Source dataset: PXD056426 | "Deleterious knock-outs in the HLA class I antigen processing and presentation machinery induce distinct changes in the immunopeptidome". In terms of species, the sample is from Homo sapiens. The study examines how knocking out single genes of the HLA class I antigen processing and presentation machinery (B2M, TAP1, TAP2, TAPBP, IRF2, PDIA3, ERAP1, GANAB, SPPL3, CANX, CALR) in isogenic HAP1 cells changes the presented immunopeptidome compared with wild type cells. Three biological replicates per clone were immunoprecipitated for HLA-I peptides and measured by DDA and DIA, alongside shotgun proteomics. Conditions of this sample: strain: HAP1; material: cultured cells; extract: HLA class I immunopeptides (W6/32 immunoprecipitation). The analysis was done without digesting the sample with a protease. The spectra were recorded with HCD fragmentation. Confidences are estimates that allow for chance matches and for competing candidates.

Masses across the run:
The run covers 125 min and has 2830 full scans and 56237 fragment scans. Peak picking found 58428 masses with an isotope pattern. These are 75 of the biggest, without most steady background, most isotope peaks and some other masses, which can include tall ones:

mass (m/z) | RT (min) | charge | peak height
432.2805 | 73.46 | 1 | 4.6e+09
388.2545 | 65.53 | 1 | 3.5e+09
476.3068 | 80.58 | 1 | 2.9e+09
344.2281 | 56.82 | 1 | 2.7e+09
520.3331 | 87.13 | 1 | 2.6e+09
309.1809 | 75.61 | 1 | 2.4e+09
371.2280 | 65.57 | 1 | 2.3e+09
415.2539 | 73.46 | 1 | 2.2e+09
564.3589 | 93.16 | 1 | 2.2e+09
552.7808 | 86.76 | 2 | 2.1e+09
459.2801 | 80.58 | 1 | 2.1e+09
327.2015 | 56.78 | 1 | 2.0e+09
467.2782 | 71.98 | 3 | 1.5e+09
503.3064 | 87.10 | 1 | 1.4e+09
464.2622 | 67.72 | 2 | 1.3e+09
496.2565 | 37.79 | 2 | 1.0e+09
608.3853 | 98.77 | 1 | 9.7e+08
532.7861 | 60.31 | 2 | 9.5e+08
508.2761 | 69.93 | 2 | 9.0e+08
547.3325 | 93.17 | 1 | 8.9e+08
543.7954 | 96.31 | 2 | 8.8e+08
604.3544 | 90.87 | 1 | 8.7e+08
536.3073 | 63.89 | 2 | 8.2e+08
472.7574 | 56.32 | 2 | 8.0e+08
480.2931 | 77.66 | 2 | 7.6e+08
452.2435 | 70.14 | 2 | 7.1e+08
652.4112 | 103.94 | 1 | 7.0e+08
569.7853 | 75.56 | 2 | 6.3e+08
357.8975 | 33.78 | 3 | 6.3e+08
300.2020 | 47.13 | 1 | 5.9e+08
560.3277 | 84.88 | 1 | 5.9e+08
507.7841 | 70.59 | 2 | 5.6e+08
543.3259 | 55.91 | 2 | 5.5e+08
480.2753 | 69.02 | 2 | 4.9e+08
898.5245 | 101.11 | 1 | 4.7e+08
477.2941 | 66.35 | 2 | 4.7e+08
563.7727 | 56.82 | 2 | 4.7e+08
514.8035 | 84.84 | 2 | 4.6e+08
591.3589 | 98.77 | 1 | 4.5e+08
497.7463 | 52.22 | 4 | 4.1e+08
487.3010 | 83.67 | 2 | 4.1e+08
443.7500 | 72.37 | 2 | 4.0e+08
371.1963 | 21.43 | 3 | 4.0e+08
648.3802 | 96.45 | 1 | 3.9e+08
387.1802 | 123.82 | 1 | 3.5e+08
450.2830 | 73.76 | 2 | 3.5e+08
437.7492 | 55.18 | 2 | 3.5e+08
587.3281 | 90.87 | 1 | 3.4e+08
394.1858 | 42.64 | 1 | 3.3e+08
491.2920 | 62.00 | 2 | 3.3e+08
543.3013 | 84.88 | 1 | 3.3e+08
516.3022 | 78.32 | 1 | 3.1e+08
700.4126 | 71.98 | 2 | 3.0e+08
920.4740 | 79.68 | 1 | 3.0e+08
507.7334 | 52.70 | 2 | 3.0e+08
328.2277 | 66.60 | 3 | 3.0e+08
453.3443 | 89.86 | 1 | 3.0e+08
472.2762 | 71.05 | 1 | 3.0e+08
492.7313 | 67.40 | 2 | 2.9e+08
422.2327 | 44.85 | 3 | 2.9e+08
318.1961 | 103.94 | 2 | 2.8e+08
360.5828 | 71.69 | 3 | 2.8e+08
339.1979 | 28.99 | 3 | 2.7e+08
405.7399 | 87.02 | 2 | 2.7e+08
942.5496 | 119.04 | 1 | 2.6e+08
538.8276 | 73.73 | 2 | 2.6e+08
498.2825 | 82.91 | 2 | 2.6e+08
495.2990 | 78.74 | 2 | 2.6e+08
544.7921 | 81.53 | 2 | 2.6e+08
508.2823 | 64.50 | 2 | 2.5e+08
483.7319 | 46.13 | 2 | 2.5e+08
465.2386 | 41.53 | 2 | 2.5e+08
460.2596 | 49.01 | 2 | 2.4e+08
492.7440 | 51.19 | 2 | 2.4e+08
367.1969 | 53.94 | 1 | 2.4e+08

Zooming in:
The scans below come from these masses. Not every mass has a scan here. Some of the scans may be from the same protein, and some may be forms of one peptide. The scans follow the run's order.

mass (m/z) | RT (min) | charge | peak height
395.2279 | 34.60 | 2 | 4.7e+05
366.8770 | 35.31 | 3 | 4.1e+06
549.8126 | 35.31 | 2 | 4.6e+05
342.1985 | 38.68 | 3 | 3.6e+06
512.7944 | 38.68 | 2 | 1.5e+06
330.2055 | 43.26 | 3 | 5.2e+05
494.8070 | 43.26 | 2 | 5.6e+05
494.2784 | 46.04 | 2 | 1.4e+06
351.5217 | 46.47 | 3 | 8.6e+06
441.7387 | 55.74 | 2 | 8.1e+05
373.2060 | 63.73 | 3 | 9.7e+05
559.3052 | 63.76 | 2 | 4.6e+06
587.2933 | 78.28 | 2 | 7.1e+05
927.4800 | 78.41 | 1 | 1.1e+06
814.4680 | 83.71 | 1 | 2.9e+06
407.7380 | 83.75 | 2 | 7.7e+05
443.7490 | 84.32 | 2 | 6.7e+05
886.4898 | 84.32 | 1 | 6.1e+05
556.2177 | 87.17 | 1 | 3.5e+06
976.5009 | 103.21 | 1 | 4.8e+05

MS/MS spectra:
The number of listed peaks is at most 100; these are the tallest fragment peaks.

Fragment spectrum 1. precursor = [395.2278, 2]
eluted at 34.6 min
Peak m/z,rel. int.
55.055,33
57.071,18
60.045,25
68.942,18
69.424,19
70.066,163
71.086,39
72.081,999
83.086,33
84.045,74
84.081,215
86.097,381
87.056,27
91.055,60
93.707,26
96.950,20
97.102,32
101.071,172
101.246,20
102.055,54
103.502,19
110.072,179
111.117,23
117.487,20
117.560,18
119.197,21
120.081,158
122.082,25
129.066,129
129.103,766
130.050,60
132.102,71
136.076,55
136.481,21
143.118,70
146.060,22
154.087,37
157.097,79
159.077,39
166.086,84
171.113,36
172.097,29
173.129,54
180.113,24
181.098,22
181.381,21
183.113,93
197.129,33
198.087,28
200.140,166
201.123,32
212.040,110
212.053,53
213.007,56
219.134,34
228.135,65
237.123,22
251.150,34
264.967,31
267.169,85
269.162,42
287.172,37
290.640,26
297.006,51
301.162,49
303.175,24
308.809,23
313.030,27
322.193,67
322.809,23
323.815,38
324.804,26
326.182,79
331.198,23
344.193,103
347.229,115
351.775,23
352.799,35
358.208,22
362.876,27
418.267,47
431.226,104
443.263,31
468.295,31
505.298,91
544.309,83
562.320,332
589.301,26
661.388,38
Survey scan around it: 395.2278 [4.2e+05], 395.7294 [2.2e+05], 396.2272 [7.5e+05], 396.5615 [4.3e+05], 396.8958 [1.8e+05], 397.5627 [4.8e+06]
Peak annotations: y1 +L 132.102; y2 +S 219.134; y3 +K 347.229; y4 +A 418.267; y5 +S 505.298; y6 +G 562.320; y7 +V 661.388; y7^2+ 331.198; b2 +GA 129.066; b3 +V 228.135; y2-H2O 201.123; y6-H2O 544.309; y7-H2O^2+ 322.193; a2 101.071; a3 200.140; int(VG-CO) 129.103; int(AV-CO) 143.118; int(VG) 157.097; int(SA) 159.077; int(AV) 171.113; int(SAK-H2O) 269.162; int(SAK) 287.172; int(GSAK) 344.193; immonium S 60.045; immonium V 72.081; immonium K-NH3 84.081; immonium L/I 86.097
Plausible peptides:
- GAVGSAKSL (99%)

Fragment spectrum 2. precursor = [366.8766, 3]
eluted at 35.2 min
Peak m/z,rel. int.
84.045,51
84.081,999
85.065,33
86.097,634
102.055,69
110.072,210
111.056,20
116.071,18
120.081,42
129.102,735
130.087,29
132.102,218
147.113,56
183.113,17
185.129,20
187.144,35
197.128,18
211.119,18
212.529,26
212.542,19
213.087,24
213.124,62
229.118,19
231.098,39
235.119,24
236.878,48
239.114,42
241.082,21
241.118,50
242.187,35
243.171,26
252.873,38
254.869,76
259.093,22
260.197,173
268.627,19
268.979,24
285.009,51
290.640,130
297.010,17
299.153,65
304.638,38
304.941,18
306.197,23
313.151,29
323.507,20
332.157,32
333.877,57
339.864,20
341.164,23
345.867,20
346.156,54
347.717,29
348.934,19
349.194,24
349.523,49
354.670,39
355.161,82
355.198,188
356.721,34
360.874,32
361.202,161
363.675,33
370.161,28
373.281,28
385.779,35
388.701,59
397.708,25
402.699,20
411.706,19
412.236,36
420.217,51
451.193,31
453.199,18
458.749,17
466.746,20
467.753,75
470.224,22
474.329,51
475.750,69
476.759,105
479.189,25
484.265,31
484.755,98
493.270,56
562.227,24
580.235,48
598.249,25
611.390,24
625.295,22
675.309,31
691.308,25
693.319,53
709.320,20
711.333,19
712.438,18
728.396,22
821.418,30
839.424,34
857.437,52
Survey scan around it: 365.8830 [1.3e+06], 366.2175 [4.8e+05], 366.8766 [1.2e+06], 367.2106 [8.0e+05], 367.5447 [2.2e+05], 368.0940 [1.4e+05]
Peak annotations: y1 +L 132.102; y2 +K 260.197; y3 +I 373.281; y3^2+ 187.144; y4 +T 474.329; y5 +H 611.390; y5^2+ 306.197; y6 +T 712.438; y6^2+ 356.721; b5 625.295; b5^2+ 313.151; b6^2+ +T 363.675; b7 +I 839.424; b7^2+ 420.217; b8^2+ +K 484.265; y2-H2O 242.187; y2-NH3 243.171; y6-H2O^2+ 347.717; y7-H2O^2+ 412.236; y8-H2O^2+ 476.759; b2-NH3 241.118; b3-NH3 370.161; b4-H2O 470.224; b5-NH3^2+ 304.638; b6-NH3 709.320; b6-H2O^2+ 354.670; b6-NH3^2+ 355.161; b7-H2O 821.418; b7-NH3^2+ 411.706; b8-NH3^2+ 475.750; precursor-H2O^3+ 360.874; precursor-NH3^3+ 361.202; immonium E-H2O 84.045; immonium K-NH3 84.081; immonium L/I 86.097; immonium E 102.055; immonium H 110.072
Plausible peptides:
- KEETHTIKL (99%)

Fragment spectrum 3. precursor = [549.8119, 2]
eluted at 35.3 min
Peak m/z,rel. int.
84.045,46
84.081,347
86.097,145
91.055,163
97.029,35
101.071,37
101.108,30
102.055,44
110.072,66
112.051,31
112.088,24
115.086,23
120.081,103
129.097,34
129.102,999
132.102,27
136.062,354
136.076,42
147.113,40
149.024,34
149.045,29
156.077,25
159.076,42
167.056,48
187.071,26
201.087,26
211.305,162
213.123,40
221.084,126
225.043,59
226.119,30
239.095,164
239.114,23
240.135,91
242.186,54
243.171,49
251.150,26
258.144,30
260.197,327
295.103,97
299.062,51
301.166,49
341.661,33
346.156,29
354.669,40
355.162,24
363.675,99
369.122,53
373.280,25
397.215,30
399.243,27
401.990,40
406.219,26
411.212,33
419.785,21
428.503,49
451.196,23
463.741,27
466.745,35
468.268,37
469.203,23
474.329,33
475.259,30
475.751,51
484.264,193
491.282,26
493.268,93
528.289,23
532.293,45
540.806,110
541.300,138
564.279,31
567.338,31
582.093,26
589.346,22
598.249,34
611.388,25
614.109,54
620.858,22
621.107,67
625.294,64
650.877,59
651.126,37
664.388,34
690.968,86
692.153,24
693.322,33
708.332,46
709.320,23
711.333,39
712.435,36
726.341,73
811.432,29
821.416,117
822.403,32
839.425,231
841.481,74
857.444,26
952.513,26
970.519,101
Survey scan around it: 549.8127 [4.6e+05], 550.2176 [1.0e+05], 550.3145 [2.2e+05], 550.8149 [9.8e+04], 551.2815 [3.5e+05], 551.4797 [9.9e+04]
Same neutral mass as scan 2, in a different charge state and at about the same time. The peaks in common include scan 2's b7, b8^2+, y1, y2, y3, y4, y5 and y6.
Peak annotations: y1 +L 132.102; y2 +K 260.197; y3 +I 373.280; y4 +T 474.329; y5 +H 611.388; y6 +T 712.435; y7 +E 841.481; y8 +E 970.519; b2 +KE 258.144; b5 +ETH 625.294; b6 +T 726.341; b6^2+ 363.675; b7 +I 839.425; b8^2+ +K 484.264; y2-H2O 242.186; y2-NH3 243.171; y8-H2O 952.513; b2-H2O 240.135; b6-H2O 708.332; b6-NH3 709.320; b6-H2O^2+ 354.669; b6-NH3^2+ 355.162; b7-H2O 821.416; b7-NH3 822.403; b7-H2O^2+ 411.212; b8-H2O^2+ 475.259; b8-NH3^2+ 475.751; a1 101.108; a7 811.432; precursor-H2O^2+ 540.806; precursor-NH3^2+ 541.300; int(ETHT) 469.203; immonium E-H2O 84.045; immonium K-NH3 84.081; immonium L/I 86.097; immonium E 102.055; immonium H 110.072
Plausible peptides:
- KEETHTIKL (99%)

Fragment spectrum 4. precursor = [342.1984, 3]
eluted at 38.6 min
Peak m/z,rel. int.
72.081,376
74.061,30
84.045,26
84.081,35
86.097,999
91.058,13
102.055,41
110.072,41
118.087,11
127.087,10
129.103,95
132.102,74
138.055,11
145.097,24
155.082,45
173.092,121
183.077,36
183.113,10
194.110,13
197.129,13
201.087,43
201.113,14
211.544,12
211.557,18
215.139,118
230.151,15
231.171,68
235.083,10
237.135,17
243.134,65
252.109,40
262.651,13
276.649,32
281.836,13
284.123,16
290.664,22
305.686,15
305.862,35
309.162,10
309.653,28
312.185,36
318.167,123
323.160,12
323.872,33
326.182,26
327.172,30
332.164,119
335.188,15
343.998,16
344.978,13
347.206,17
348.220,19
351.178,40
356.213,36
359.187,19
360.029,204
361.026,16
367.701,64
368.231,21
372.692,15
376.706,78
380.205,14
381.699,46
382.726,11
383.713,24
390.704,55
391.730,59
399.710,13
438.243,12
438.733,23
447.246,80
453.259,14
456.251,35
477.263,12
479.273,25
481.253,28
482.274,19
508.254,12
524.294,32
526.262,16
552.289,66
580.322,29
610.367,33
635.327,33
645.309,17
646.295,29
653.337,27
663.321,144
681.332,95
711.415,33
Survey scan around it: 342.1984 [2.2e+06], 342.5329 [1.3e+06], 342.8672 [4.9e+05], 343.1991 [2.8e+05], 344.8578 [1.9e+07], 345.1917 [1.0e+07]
Peak annotations: y1 +L 132.102; y2 +V 231.171; y3 +H 368.231; y4 +N 482.274; y5 +K 610.367; y5^2+ 305.686; y6 +T 711.415; y6^2+ 356.213; y7^2+ +A 391.730; y8^2+ +E 456.251; b2 +IE 243.134; b8^2+ 447.246; y6-H2O^2+ 347.206; y7-H2O^2+ 382.726; b8-H2O^2+ 438.243; b8-NH3^2+ 438.733; a2 215.139; int(AT-CO) 145.097; int(AT-H2O) 155.082; int(AT) 173.092; int(EA-H2O) 183.077; int(EA) 201.087; int(TK) 230.151; int(HV) 237.135; int(NH) 252.109; int(NHV) 351.178; int(KNH) 380.205; int(KNHV) 479.273; int(TKNH) 481.253; immonium V 72.081; immonium T 74.061; immonium E-H2O 84.045; immonium K-NH3 84.081; immonium L/I 86.097; immonium E 102.055; immonium H 110.072
Plausible peptides:
- IEATKNHVL (99%)

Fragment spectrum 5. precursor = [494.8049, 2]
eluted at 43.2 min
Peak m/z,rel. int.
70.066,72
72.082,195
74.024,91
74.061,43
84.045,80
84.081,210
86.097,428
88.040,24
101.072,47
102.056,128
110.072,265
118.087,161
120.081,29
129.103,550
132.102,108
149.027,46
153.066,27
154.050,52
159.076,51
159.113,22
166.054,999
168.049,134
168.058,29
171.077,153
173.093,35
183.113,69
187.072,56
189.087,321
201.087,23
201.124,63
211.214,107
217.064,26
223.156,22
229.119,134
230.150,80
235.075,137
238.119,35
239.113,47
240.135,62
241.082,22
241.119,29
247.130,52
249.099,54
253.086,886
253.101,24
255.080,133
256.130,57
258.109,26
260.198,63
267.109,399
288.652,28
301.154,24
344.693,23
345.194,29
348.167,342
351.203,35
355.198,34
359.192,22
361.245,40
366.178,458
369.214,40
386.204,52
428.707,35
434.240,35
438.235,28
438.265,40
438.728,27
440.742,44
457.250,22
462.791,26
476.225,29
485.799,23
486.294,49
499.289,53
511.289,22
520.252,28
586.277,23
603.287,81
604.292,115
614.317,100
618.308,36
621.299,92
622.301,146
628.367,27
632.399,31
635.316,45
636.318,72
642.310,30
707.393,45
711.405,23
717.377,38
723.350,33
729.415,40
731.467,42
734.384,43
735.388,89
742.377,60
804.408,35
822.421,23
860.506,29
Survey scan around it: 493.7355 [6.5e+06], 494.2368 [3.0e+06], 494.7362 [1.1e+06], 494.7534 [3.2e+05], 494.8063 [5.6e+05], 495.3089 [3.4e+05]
Peak annotations: y1 +L 132.102; y2 +K 260.198; y3 +T 361.245; y6 +ATV 632.399; y7 +V 731.467; y8 +E 860.506; b6 628.367; b7 +T 729.415; b2-H2O 240.135; b2-NH3 241.119; b5-H2O 511.289; b7-H2O 711.405; a2 230.150; precursor-H2O^2+ 485.799; precursor-NH3^2+ 486.294; immonium V 72.082; immonium T 74.061; immonium E-H2O 84.045; immonium K-NH3 84.081; immonium L/I 86.097; immonium E 102.056
Plausible peptides:
- KEVATVTKL (90%)

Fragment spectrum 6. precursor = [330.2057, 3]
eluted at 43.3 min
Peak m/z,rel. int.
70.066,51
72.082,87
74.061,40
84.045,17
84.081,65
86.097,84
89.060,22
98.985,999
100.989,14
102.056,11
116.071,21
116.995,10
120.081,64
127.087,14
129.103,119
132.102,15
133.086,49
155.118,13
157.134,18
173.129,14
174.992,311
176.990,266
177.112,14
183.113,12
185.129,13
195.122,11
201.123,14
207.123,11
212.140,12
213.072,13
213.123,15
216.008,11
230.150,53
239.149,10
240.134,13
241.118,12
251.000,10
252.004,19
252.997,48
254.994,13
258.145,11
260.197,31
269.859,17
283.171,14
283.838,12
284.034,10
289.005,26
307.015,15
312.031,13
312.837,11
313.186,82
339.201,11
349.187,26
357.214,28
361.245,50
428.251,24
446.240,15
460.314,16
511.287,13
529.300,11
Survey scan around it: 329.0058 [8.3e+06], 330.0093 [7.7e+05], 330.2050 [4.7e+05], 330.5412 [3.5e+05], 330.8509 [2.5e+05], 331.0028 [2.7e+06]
Same neutral mass as scan 5, at another charge and at about the same time. The peaks in common include scan 5's y1, y2 and y3.
Peak annotations: y1 +L 132.102; y2 +K 260.197; y3 +T 361.245; y4 +V 460.314; b2 +KE 258.145; b3 +V 357.214; b4 +A 428.251; b5 +T 529.300; b2-H2O 240.134; b2-NH3 241.118; b3-H2O 339.201; b5-H2O 511.287; a2 230.150; immonium V 72.082; immonium T 74.061; immonium E-H2O 84.045; immonium K-NH3 84.081; immonium L/I 86.097; immonium E 102.056
Plausible peptides:
- KEVATVTKL (99%)

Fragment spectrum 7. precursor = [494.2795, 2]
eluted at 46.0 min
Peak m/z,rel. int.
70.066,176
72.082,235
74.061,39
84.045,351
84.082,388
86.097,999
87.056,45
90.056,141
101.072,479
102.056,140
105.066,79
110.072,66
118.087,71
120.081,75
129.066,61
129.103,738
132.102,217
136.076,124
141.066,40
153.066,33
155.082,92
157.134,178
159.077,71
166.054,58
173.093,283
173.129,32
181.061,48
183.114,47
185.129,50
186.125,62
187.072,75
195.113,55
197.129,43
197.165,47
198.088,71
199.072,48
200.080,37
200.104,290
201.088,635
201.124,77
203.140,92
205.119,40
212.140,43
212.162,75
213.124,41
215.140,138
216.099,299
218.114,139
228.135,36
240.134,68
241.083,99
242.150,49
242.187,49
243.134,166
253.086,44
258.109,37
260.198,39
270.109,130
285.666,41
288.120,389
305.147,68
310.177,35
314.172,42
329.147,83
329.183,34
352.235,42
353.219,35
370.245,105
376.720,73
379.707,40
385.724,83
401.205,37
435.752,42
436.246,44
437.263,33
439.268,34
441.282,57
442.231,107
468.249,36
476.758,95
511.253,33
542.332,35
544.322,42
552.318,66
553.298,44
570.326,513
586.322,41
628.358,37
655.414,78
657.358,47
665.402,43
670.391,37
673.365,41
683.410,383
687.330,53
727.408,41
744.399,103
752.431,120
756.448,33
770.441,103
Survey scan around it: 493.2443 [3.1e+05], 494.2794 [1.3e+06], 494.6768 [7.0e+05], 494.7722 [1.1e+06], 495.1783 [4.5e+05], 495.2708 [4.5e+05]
Peak annotations: y1 +A 90.056; y2 +Q 218.114; y3 +S 305.147; b2 +KL 242.187; b3 +Q 370.245; b4 +A 441.282; b5 +E 570.326; b5^2+ 285.666; b6 +I 683.410; b7 +S 770.441; b7^2+ 385.724; y2-H2O 200.104; y2-NH3 201.088; y3-NH3 288.120; y4-NH3 401.205; b3-H2O 352.235; b3-NH3 353.219; b4-H2O^2+ 212.140; b5-H2O 552.318; b5-NH3 553.298; b6-H2O 665.402; b7-H2O 752.431; b7-H2O^2+ 376.720; a5 542.332; a6 655.414; int(AEI) 314.172; int(QAE) 329.147; int(ISQ) 329.183; int(LQAE) 442.231; immonium E-H2O 84.045; immonium K-NH3 84.082; immonium L/I 86.097; immonium Q 101.072; immonium E 102.056
Plausible peptides:
- KLQAEISQA (98%)

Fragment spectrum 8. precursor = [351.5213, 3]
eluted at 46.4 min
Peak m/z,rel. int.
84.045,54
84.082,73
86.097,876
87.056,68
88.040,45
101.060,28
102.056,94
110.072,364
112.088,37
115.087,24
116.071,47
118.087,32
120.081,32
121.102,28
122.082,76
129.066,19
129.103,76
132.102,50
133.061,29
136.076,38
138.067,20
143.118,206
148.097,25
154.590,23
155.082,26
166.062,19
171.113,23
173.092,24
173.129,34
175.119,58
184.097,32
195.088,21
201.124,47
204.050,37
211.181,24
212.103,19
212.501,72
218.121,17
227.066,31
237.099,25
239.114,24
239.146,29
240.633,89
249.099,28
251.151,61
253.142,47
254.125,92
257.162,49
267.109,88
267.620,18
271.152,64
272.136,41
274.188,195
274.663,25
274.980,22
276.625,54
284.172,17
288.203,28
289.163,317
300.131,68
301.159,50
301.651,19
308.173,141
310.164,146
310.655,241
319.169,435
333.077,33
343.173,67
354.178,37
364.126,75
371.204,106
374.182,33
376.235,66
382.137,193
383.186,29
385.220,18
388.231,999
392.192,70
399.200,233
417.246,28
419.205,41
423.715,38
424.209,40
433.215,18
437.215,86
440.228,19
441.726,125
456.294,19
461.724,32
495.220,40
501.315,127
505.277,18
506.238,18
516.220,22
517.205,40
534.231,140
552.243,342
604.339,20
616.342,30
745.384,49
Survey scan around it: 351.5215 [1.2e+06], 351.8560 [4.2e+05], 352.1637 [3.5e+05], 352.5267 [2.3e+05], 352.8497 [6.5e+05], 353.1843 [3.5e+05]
Peak annotations: y1 +V 118.087; y2 +R 274.188; y3 +N 388.231; y4 +L 501.315; y5 +D 616.342; y6 +E 745.384; y7^2+ +H 441.726; b2 +GL 171.113; b3 +H 308.173; b3^2+ 154.590; b4 +E 437.215; b5 +D 552.243; b5^2+ 276.625; y2-NH3 257.162; y3-NH3 371.204; y7-NH3^2+ 433.215; b4-H2O 419.205; b5-H2O 534.231; b5-H2O^2+ 267.620; a2 143.118; int(HE-CO) 239.114; int(HE-H2O) 249.099; int(LH) 251.151; int(HE) 267.109; int(NR) 271.152; int(HED-H2O) 364.126; int(HED) 382.137; int(LHED) 495.220; immonium E-H2O 84.045; immonium L/I 86.097; immonium N 87.056; immonium D 88.040; immonium E 102.056; immonium H 110.072; immonium R-NH3 112.088
Plausible peptides:
- GLHEDLNRV (99%)

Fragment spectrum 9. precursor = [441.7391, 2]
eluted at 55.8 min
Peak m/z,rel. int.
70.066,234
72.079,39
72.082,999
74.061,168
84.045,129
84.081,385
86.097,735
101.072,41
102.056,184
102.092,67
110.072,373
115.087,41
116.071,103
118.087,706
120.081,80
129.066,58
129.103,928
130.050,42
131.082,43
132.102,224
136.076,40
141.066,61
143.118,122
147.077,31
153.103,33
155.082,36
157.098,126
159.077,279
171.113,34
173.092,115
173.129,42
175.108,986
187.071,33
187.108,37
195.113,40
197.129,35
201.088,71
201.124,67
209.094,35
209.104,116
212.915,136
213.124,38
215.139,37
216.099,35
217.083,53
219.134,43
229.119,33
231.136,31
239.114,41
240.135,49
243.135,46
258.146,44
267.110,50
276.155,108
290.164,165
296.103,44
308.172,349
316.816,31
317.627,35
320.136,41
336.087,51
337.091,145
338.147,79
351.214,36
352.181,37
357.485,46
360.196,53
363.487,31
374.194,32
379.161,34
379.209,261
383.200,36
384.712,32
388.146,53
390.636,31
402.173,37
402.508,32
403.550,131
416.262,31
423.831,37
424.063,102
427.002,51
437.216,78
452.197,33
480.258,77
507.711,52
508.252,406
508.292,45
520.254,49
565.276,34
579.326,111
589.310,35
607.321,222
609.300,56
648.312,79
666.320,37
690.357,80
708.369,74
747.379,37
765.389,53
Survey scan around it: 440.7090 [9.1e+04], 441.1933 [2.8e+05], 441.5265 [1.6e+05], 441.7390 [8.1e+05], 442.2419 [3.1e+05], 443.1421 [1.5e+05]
Peak annotations: y1 +V 118.087; y2 +G 175.108; y3 +T 276.155; b2 +GL 171.113; b3 +H 308.172; b4 +A 379.209; b5 +E 508.252; b6 +V 607.321; b7 +T 708.369; b8 +G 765.389; b8^2+ 383.200; y2-H2O 157.098; y3-H2O 258.146; b2-H2O 153.103; b3-H2O 290.164; b6-H2O 589.310; b7-H2O 690.357; b8-H2O 747.379; b8-H2O^2+ 374.194; a2 143.118; a4 351.214; a5 480.258; a6 579.326; int(TG-CO) 131.082; int(TG-H2O) 141.066; int(TG) 159.077; int(AE-CO) 173.092; int(VT-CO) 173.129; int(AE) 201.088; int(VT) 201.124; int(HA) 209.104; int(EV) 229.119; int(HAE-H2O) 320.136; int(HAE) 338.147; int(HAEV) 437.216; immonium V 72.082; immonium T 74.061; immonium E-H2O 84.045; immonium L/I 86.097; immonium E 102.056; immonium H 110.072
Plausible peptides:
- GLHAEVTGV (99%)

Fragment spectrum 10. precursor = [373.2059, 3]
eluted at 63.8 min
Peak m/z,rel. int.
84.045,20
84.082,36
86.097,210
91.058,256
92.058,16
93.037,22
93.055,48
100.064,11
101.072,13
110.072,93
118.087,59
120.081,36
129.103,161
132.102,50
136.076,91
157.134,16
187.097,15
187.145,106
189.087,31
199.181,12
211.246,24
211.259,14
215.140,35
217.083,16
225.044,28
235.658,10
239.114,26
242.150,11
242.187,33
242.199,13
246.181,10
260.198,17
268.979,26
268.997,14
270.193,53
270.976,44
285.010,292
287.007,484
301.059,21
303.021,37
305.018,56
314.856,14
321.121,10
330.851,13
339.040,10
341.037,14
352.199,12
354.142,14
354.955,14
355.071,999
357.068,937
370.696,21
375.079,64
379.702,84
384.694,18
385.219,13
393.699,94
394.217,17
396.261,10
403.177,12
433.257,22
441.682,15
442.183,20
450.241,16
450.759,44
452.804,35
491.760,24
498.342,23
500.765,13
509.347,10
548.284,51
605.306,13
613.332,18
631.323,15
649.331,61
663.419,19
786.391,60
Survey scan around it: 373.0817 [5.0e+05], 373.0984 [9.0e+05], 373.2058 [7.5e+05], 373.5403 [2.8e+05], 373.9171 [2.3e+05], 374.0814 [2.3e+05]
Peak annotations: y1 +V 118.087; b2 +RL 270.193; b3 +Y 433.257; b4 +D 548.284; b5 +T 649.331; b6 +H 786.391; b6^2+ 393.699; b7^2+ +I 450.241; b8^2+ +T 500.765; b5-H2O 631.323; b6-H2O^2+ 384.694; b8-H2O^2+ 491.760; a2 242.199; immonium L/I 86.097; immonium H 110.072; immonium Y 136.076
Plausible peptides:
- RLYDTHITV (99%)

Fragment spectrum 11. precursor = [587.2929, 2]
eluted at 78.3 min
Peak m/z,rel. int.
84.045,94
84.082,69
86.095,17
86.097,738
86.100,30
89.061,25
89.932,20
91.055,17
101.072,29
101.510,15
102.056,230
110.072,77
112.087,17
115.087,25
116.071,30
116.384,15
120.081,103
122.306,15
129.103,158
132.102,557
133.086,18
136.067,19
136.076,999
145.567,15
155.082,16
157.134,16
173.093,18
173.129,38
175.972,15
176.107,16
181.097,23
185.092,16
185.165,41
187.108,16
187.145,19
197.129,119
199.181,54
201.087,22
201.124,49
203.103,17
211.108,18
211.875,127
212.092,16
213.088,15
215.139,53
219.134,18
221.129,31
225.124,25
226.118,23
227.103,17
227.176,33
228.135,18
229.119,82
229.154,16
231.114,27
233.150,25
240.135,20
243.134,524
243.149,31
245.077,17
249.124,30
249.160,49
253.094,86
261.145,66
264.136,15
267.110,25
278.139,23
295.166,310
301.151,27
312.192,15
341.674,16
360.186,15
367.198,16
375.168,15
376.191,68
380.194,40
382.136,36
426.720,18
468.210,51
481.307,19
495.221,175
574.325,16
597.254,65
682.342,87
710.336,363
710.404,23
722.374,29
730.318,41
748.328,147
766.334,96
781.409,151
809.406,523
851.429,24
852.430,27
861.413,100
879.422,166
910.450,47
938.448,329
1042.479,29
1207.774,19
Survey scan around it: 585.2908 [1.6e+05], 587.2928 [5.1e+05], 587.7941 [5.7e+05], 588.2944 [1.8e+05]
Peak annotations: y1 +L 132.102; y2 +Y 295.166; b2 +LE 243.134; b3 +H 380.194; b4 +D 495.221; b7 +PSS 766.334; b8 +I 879.422; b9 +Y 1042.479; b2-H2O 225.124; b7-H2O 748.328; b8-H2O 861.413; a2 215.139; a8 851.429; int(SI-CO) 173.129; int(PS) 185.092; int(SI) 201.124; int(DP) 213.088; int(HD) 253.094; int(EH) 267.110; int(EHD) 382.136; immonium E-H2O 84.045; immonium L/I 86.097; immonium E 102.056; immonium H 110.072; immonium Y 136.076
Plausible peptides:
- LEHDPSSIYL (99%)

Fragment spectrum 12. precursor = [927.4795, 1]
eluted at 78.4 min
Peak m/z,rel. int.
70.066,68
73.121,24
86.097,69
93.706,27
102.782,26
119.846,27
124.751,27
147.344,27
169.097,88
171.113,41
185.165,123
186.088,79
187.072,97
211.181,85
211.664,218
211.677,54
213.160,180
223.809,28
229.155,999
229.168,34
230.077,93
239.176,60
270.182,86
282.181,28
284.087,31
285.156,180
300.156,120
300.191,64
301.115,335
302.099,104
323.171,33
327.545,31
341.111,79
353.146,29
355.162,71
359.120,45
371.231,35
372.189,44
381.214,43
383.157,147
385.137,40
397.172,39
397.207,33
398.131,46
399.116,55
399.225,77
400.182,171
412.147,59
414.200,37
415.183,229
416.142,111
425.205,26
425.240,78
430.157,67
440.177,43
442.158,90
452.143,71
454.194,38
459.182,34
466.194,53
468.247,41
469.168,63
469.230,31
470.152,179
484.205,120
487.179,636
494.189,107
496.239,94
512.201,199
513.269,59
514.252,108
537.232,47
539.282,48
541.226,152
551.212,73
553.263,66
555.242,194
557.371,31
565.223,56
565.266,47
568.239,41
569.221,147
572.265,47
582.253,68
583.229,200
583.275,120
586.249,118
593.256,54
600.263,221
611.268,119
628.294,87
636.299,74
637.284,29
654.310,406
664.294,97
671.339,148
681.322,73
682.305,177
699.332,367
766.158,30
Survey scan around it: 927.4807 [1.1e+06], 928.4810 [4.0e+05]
Peak annotations: y2 +PL 229.155; y3 +A 300.191; b2 +VL 213.160; b3 +G 270.182; b4 +E 399.225; b5 +D 514.252; b6 +N 628.294; b7 +A 699.332; y3-H2O 282.181; y4-NH3 397.207; b4-H2O 381.214; b5-H2O 496.239; b6-NH3 611.268; b7-H2O 681.322; b7-NH3 682.305; a2 185.165; a4 371.231; a7 671.339; int(GED-H2O) 284.087; int(LGE) 300.156; int(DNA) 301.115; int(GED) 302.099; int(EDN-H2O) 341.111; int(EDN) 359.120; int(LGED) 415.183; int(GEDN) 416.142; int(EDNA) 430.157; immonium P 70.066; immonium L/I 86.097
Plausible peptides:
- VLGEDNAPL (99%)

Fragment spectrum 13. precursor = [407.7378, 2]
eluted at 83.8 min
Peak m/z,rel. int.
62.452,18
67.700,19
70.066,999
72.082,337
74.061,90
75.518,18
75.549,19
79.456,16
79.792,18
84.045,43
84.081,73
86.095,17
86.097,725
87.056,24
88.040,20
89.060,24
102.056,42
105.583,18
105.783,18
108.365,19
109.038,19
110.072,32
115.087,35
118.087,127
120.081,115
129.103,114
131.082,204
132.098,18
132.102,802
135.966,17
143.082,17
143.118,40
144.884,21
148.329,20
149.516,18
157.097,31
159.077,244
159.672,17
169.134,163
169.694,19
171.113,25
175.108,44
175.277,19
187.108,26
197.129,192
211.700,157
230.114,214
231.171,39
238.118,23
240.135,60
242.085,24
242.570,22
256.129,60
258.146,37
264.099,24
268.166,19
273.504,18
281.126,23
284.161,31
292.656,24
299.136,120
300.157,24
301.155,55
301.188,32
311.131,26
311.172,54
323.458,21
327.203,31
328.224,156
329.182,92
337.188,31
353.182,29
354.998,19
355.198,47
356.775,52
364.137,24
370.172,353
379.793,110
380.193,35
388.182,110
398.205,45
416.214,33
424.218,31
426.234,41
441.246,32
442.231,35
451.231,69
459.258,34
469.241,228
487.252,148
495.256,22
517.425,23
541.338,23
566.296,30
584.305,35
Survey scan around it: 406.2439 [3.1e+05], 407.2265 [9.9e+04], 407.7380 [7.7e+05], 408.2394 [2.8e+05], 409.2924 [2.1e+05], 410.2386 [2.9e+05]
Peak annotations: y1 +L 132.102; y2 +V 231.171; y3 +P 328.224; b2 +SA 159.077; b3 +A 230.114; b4 +V 329.182; b5 +S 416.214; b6 +A 487.252; b7 +P 584.305; b4-H2O 311.172; b5-H2O 398.205; b6-H2O 469.241; b7-H2O 566.296; a2 131.082; a4 301.188; a6 459.258; int(AA-CO) 115.087; int(AA) 143.082; int(AV-CO) 143.118; int(PV-CO) 169.134; int(AV) 171.113; int(VS) 187.108; int(PV) 197.129; int(SAP-H2O) 238.118; int(AVS-H2O) 240.135; int(SAP) 256.129; int(AVS) 258.146; int(APV) 268.166; int(VSAP) 355.198; immonium P 70.066; immonium V 72.082; immonium L/I 86.097
Plausible peptides:
- SAAVSAPVL (99%)

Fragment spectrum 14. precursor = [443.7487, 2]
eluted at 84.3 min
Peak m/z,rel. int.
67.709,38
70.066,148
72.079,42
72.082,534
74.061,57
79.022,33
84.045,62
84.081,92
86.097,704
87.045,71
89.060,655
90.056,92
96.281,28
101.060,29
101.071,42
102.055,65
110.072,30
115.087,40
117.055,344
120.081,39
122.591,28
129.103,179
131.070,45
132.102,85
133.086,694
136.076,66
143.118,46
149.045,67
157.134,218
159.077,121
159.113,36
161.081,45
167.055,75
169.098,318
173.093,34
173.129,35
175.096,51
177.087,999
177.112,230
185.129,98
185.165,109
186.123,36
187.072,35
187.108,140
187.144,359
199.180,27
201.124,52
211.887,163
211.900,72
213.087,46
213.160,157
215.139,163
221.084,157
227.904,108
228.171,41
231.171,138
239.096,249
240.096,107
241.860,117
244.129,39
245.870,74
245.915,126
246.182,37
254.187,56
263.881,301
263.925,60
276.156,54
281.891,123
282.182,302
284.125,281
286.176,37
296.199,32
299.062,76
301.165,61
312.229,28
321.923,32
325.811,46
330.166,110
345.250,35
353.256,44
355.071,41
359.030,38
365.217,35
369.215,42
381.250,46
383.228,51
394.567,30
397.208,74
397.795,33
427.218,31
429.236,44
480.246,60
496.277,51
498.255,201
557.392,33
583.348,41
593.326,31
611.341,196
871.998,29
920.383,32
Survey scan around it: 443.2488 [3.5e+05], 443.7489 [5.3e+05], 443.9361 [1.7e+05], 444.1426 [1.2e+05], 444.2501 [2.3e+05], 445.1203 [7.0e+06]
Peak annotations: y1 +A 90.056; y2 +S 177.087; y3 +V 276.156; b2 +TL 215.139; b3 +D 330.166; b4 +P 427.218; b5 +A 498.255; b6 +I 611.341; y2-H2O 159.077; b5-H2O 480.246; b6-H2O 593.326; a1 74.061; a2 187.144; a6 583.348; int(PAI) 282.182; int(DPA) 284.125; int(PAIV) 381.250; int(LDPA) 397.208; immonium P 70.066; immonium V 72.082; immonium L/I 86.097
Plausible peptides:
- TLDPAIVSA (99%)

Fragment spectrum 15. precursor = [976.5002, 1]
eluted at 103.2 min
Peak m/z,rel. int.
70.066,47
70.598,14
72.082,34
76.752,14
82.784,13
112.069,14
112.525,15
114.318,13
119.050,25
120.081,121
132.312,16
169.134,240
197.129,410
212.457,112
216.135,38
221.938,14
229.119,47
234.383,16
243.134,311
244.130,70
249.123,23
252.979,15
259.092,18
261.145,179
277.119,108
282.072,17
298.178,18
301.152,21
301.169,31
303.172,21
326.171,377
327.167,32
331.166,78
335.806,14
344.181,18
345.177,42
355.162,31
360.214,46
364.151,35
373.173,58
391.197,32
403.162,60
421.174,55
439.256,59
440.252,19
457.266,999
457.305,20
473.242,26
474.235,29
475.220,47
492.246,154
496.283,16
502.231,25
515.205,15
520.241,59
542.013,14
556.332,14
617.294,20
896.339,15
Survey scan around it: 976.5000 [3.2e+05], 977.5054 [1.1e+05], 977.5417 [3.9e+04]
Peak annotations: y2 +EL 261.145; y3 +V 360.214; y4 +P 457.266; y5 +V 556.332; b2 +FE 277.119; b3 +S 364.151; b4 +G 421.174; b5 +V 520.241; b6 +P 617.294; y2-H2O 243.134; y4-H2O 439.256; b4-H2O 403.162; b5-H2O 502.231; a2 249.123; a5 492.246; int(VP-CO) 169.134; int(VP) 197.129; int(VE) 229.119; int(SGV) 244.130; int(PVE) 326.171; int(ESGV) 373.173; immonium P 70.066; immonium V 72.082; immonium F 120.081
Plausible peptides:
- FESGVPVEL (99%)

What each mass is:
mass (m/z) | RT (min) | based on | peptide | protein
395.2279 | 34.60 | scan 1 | GAVGSAKSL | HEATR5B
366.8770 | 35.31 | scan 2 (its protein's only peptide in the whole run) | KEETHTIKL | ZNF287 (rests on one peptide)
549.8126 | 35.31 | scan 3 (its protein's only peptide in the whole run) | KEETHTIKL | ZNF287 (rests on one peptide)
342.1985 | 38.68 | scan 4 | IEATKNHVL | MRPL37
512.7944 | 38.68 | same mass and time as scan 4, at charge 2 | IEATKNHVL | MRPL37
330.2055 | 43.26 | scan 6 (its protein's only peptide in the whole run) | KEVATVTKL | POLR3E (rests on one peptide)
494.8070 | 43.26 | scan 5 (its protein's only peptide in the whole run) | KEVATVTKL | POLR3E (rests on one peptide)
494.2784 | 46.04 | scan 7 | KLQAEISQA | PRPF3
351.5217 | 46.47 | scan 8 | GLHEDLNRV | USP11 (or a close relative)
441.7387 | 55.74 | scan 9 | GLHAEVTGV | ATP2C1
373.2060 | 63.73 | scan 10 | RLYDTHITV | USP11
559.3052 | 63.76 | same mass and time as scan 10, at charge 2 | RLYDTHITV | USP11
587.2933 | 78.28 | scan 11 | LEHDPSSIYL | HEATR5B
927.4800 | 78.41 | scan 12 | VLGEDNAPL | KISS1R
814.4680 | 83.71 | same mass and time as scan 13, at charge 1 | SAAVSAPVL | KISS1R
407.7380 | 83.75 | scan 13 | SAAVSAPVL | KISS1R
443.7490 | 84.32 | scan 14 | TLDPAIVSA | CAPRIN1
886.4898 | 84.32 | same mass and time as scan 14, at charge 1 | TLDPAIVSA | CAPRIN1
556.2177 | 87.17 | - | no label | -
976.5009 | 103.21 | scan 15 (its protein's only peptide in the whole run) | FESGVPVEL | FAM13A (rests on one peptide)

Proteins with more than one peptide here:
- Scans 1 and 11: 2 peptides of HEAT repeat-containing protein 5B (HEATR5B, Q9P2D3). These scans cover residues 753-762 and 1572-1580 of its 2071 residues.
- Scans 8 and 10: 2 peptides of Ubiquitin carboxyl-terminal hydrolase 11 (USP11, P51784). These scans cover residues 253-261 and 411-419 of its 963 residues. 1 of the peptides could also come from a close relative.
- Scans 12 and 13: 2 peptides of KiSS-1 receptor (KISS1R, Q969F8). These scans cover residues 170-178 and 390-398 of its 398 residues.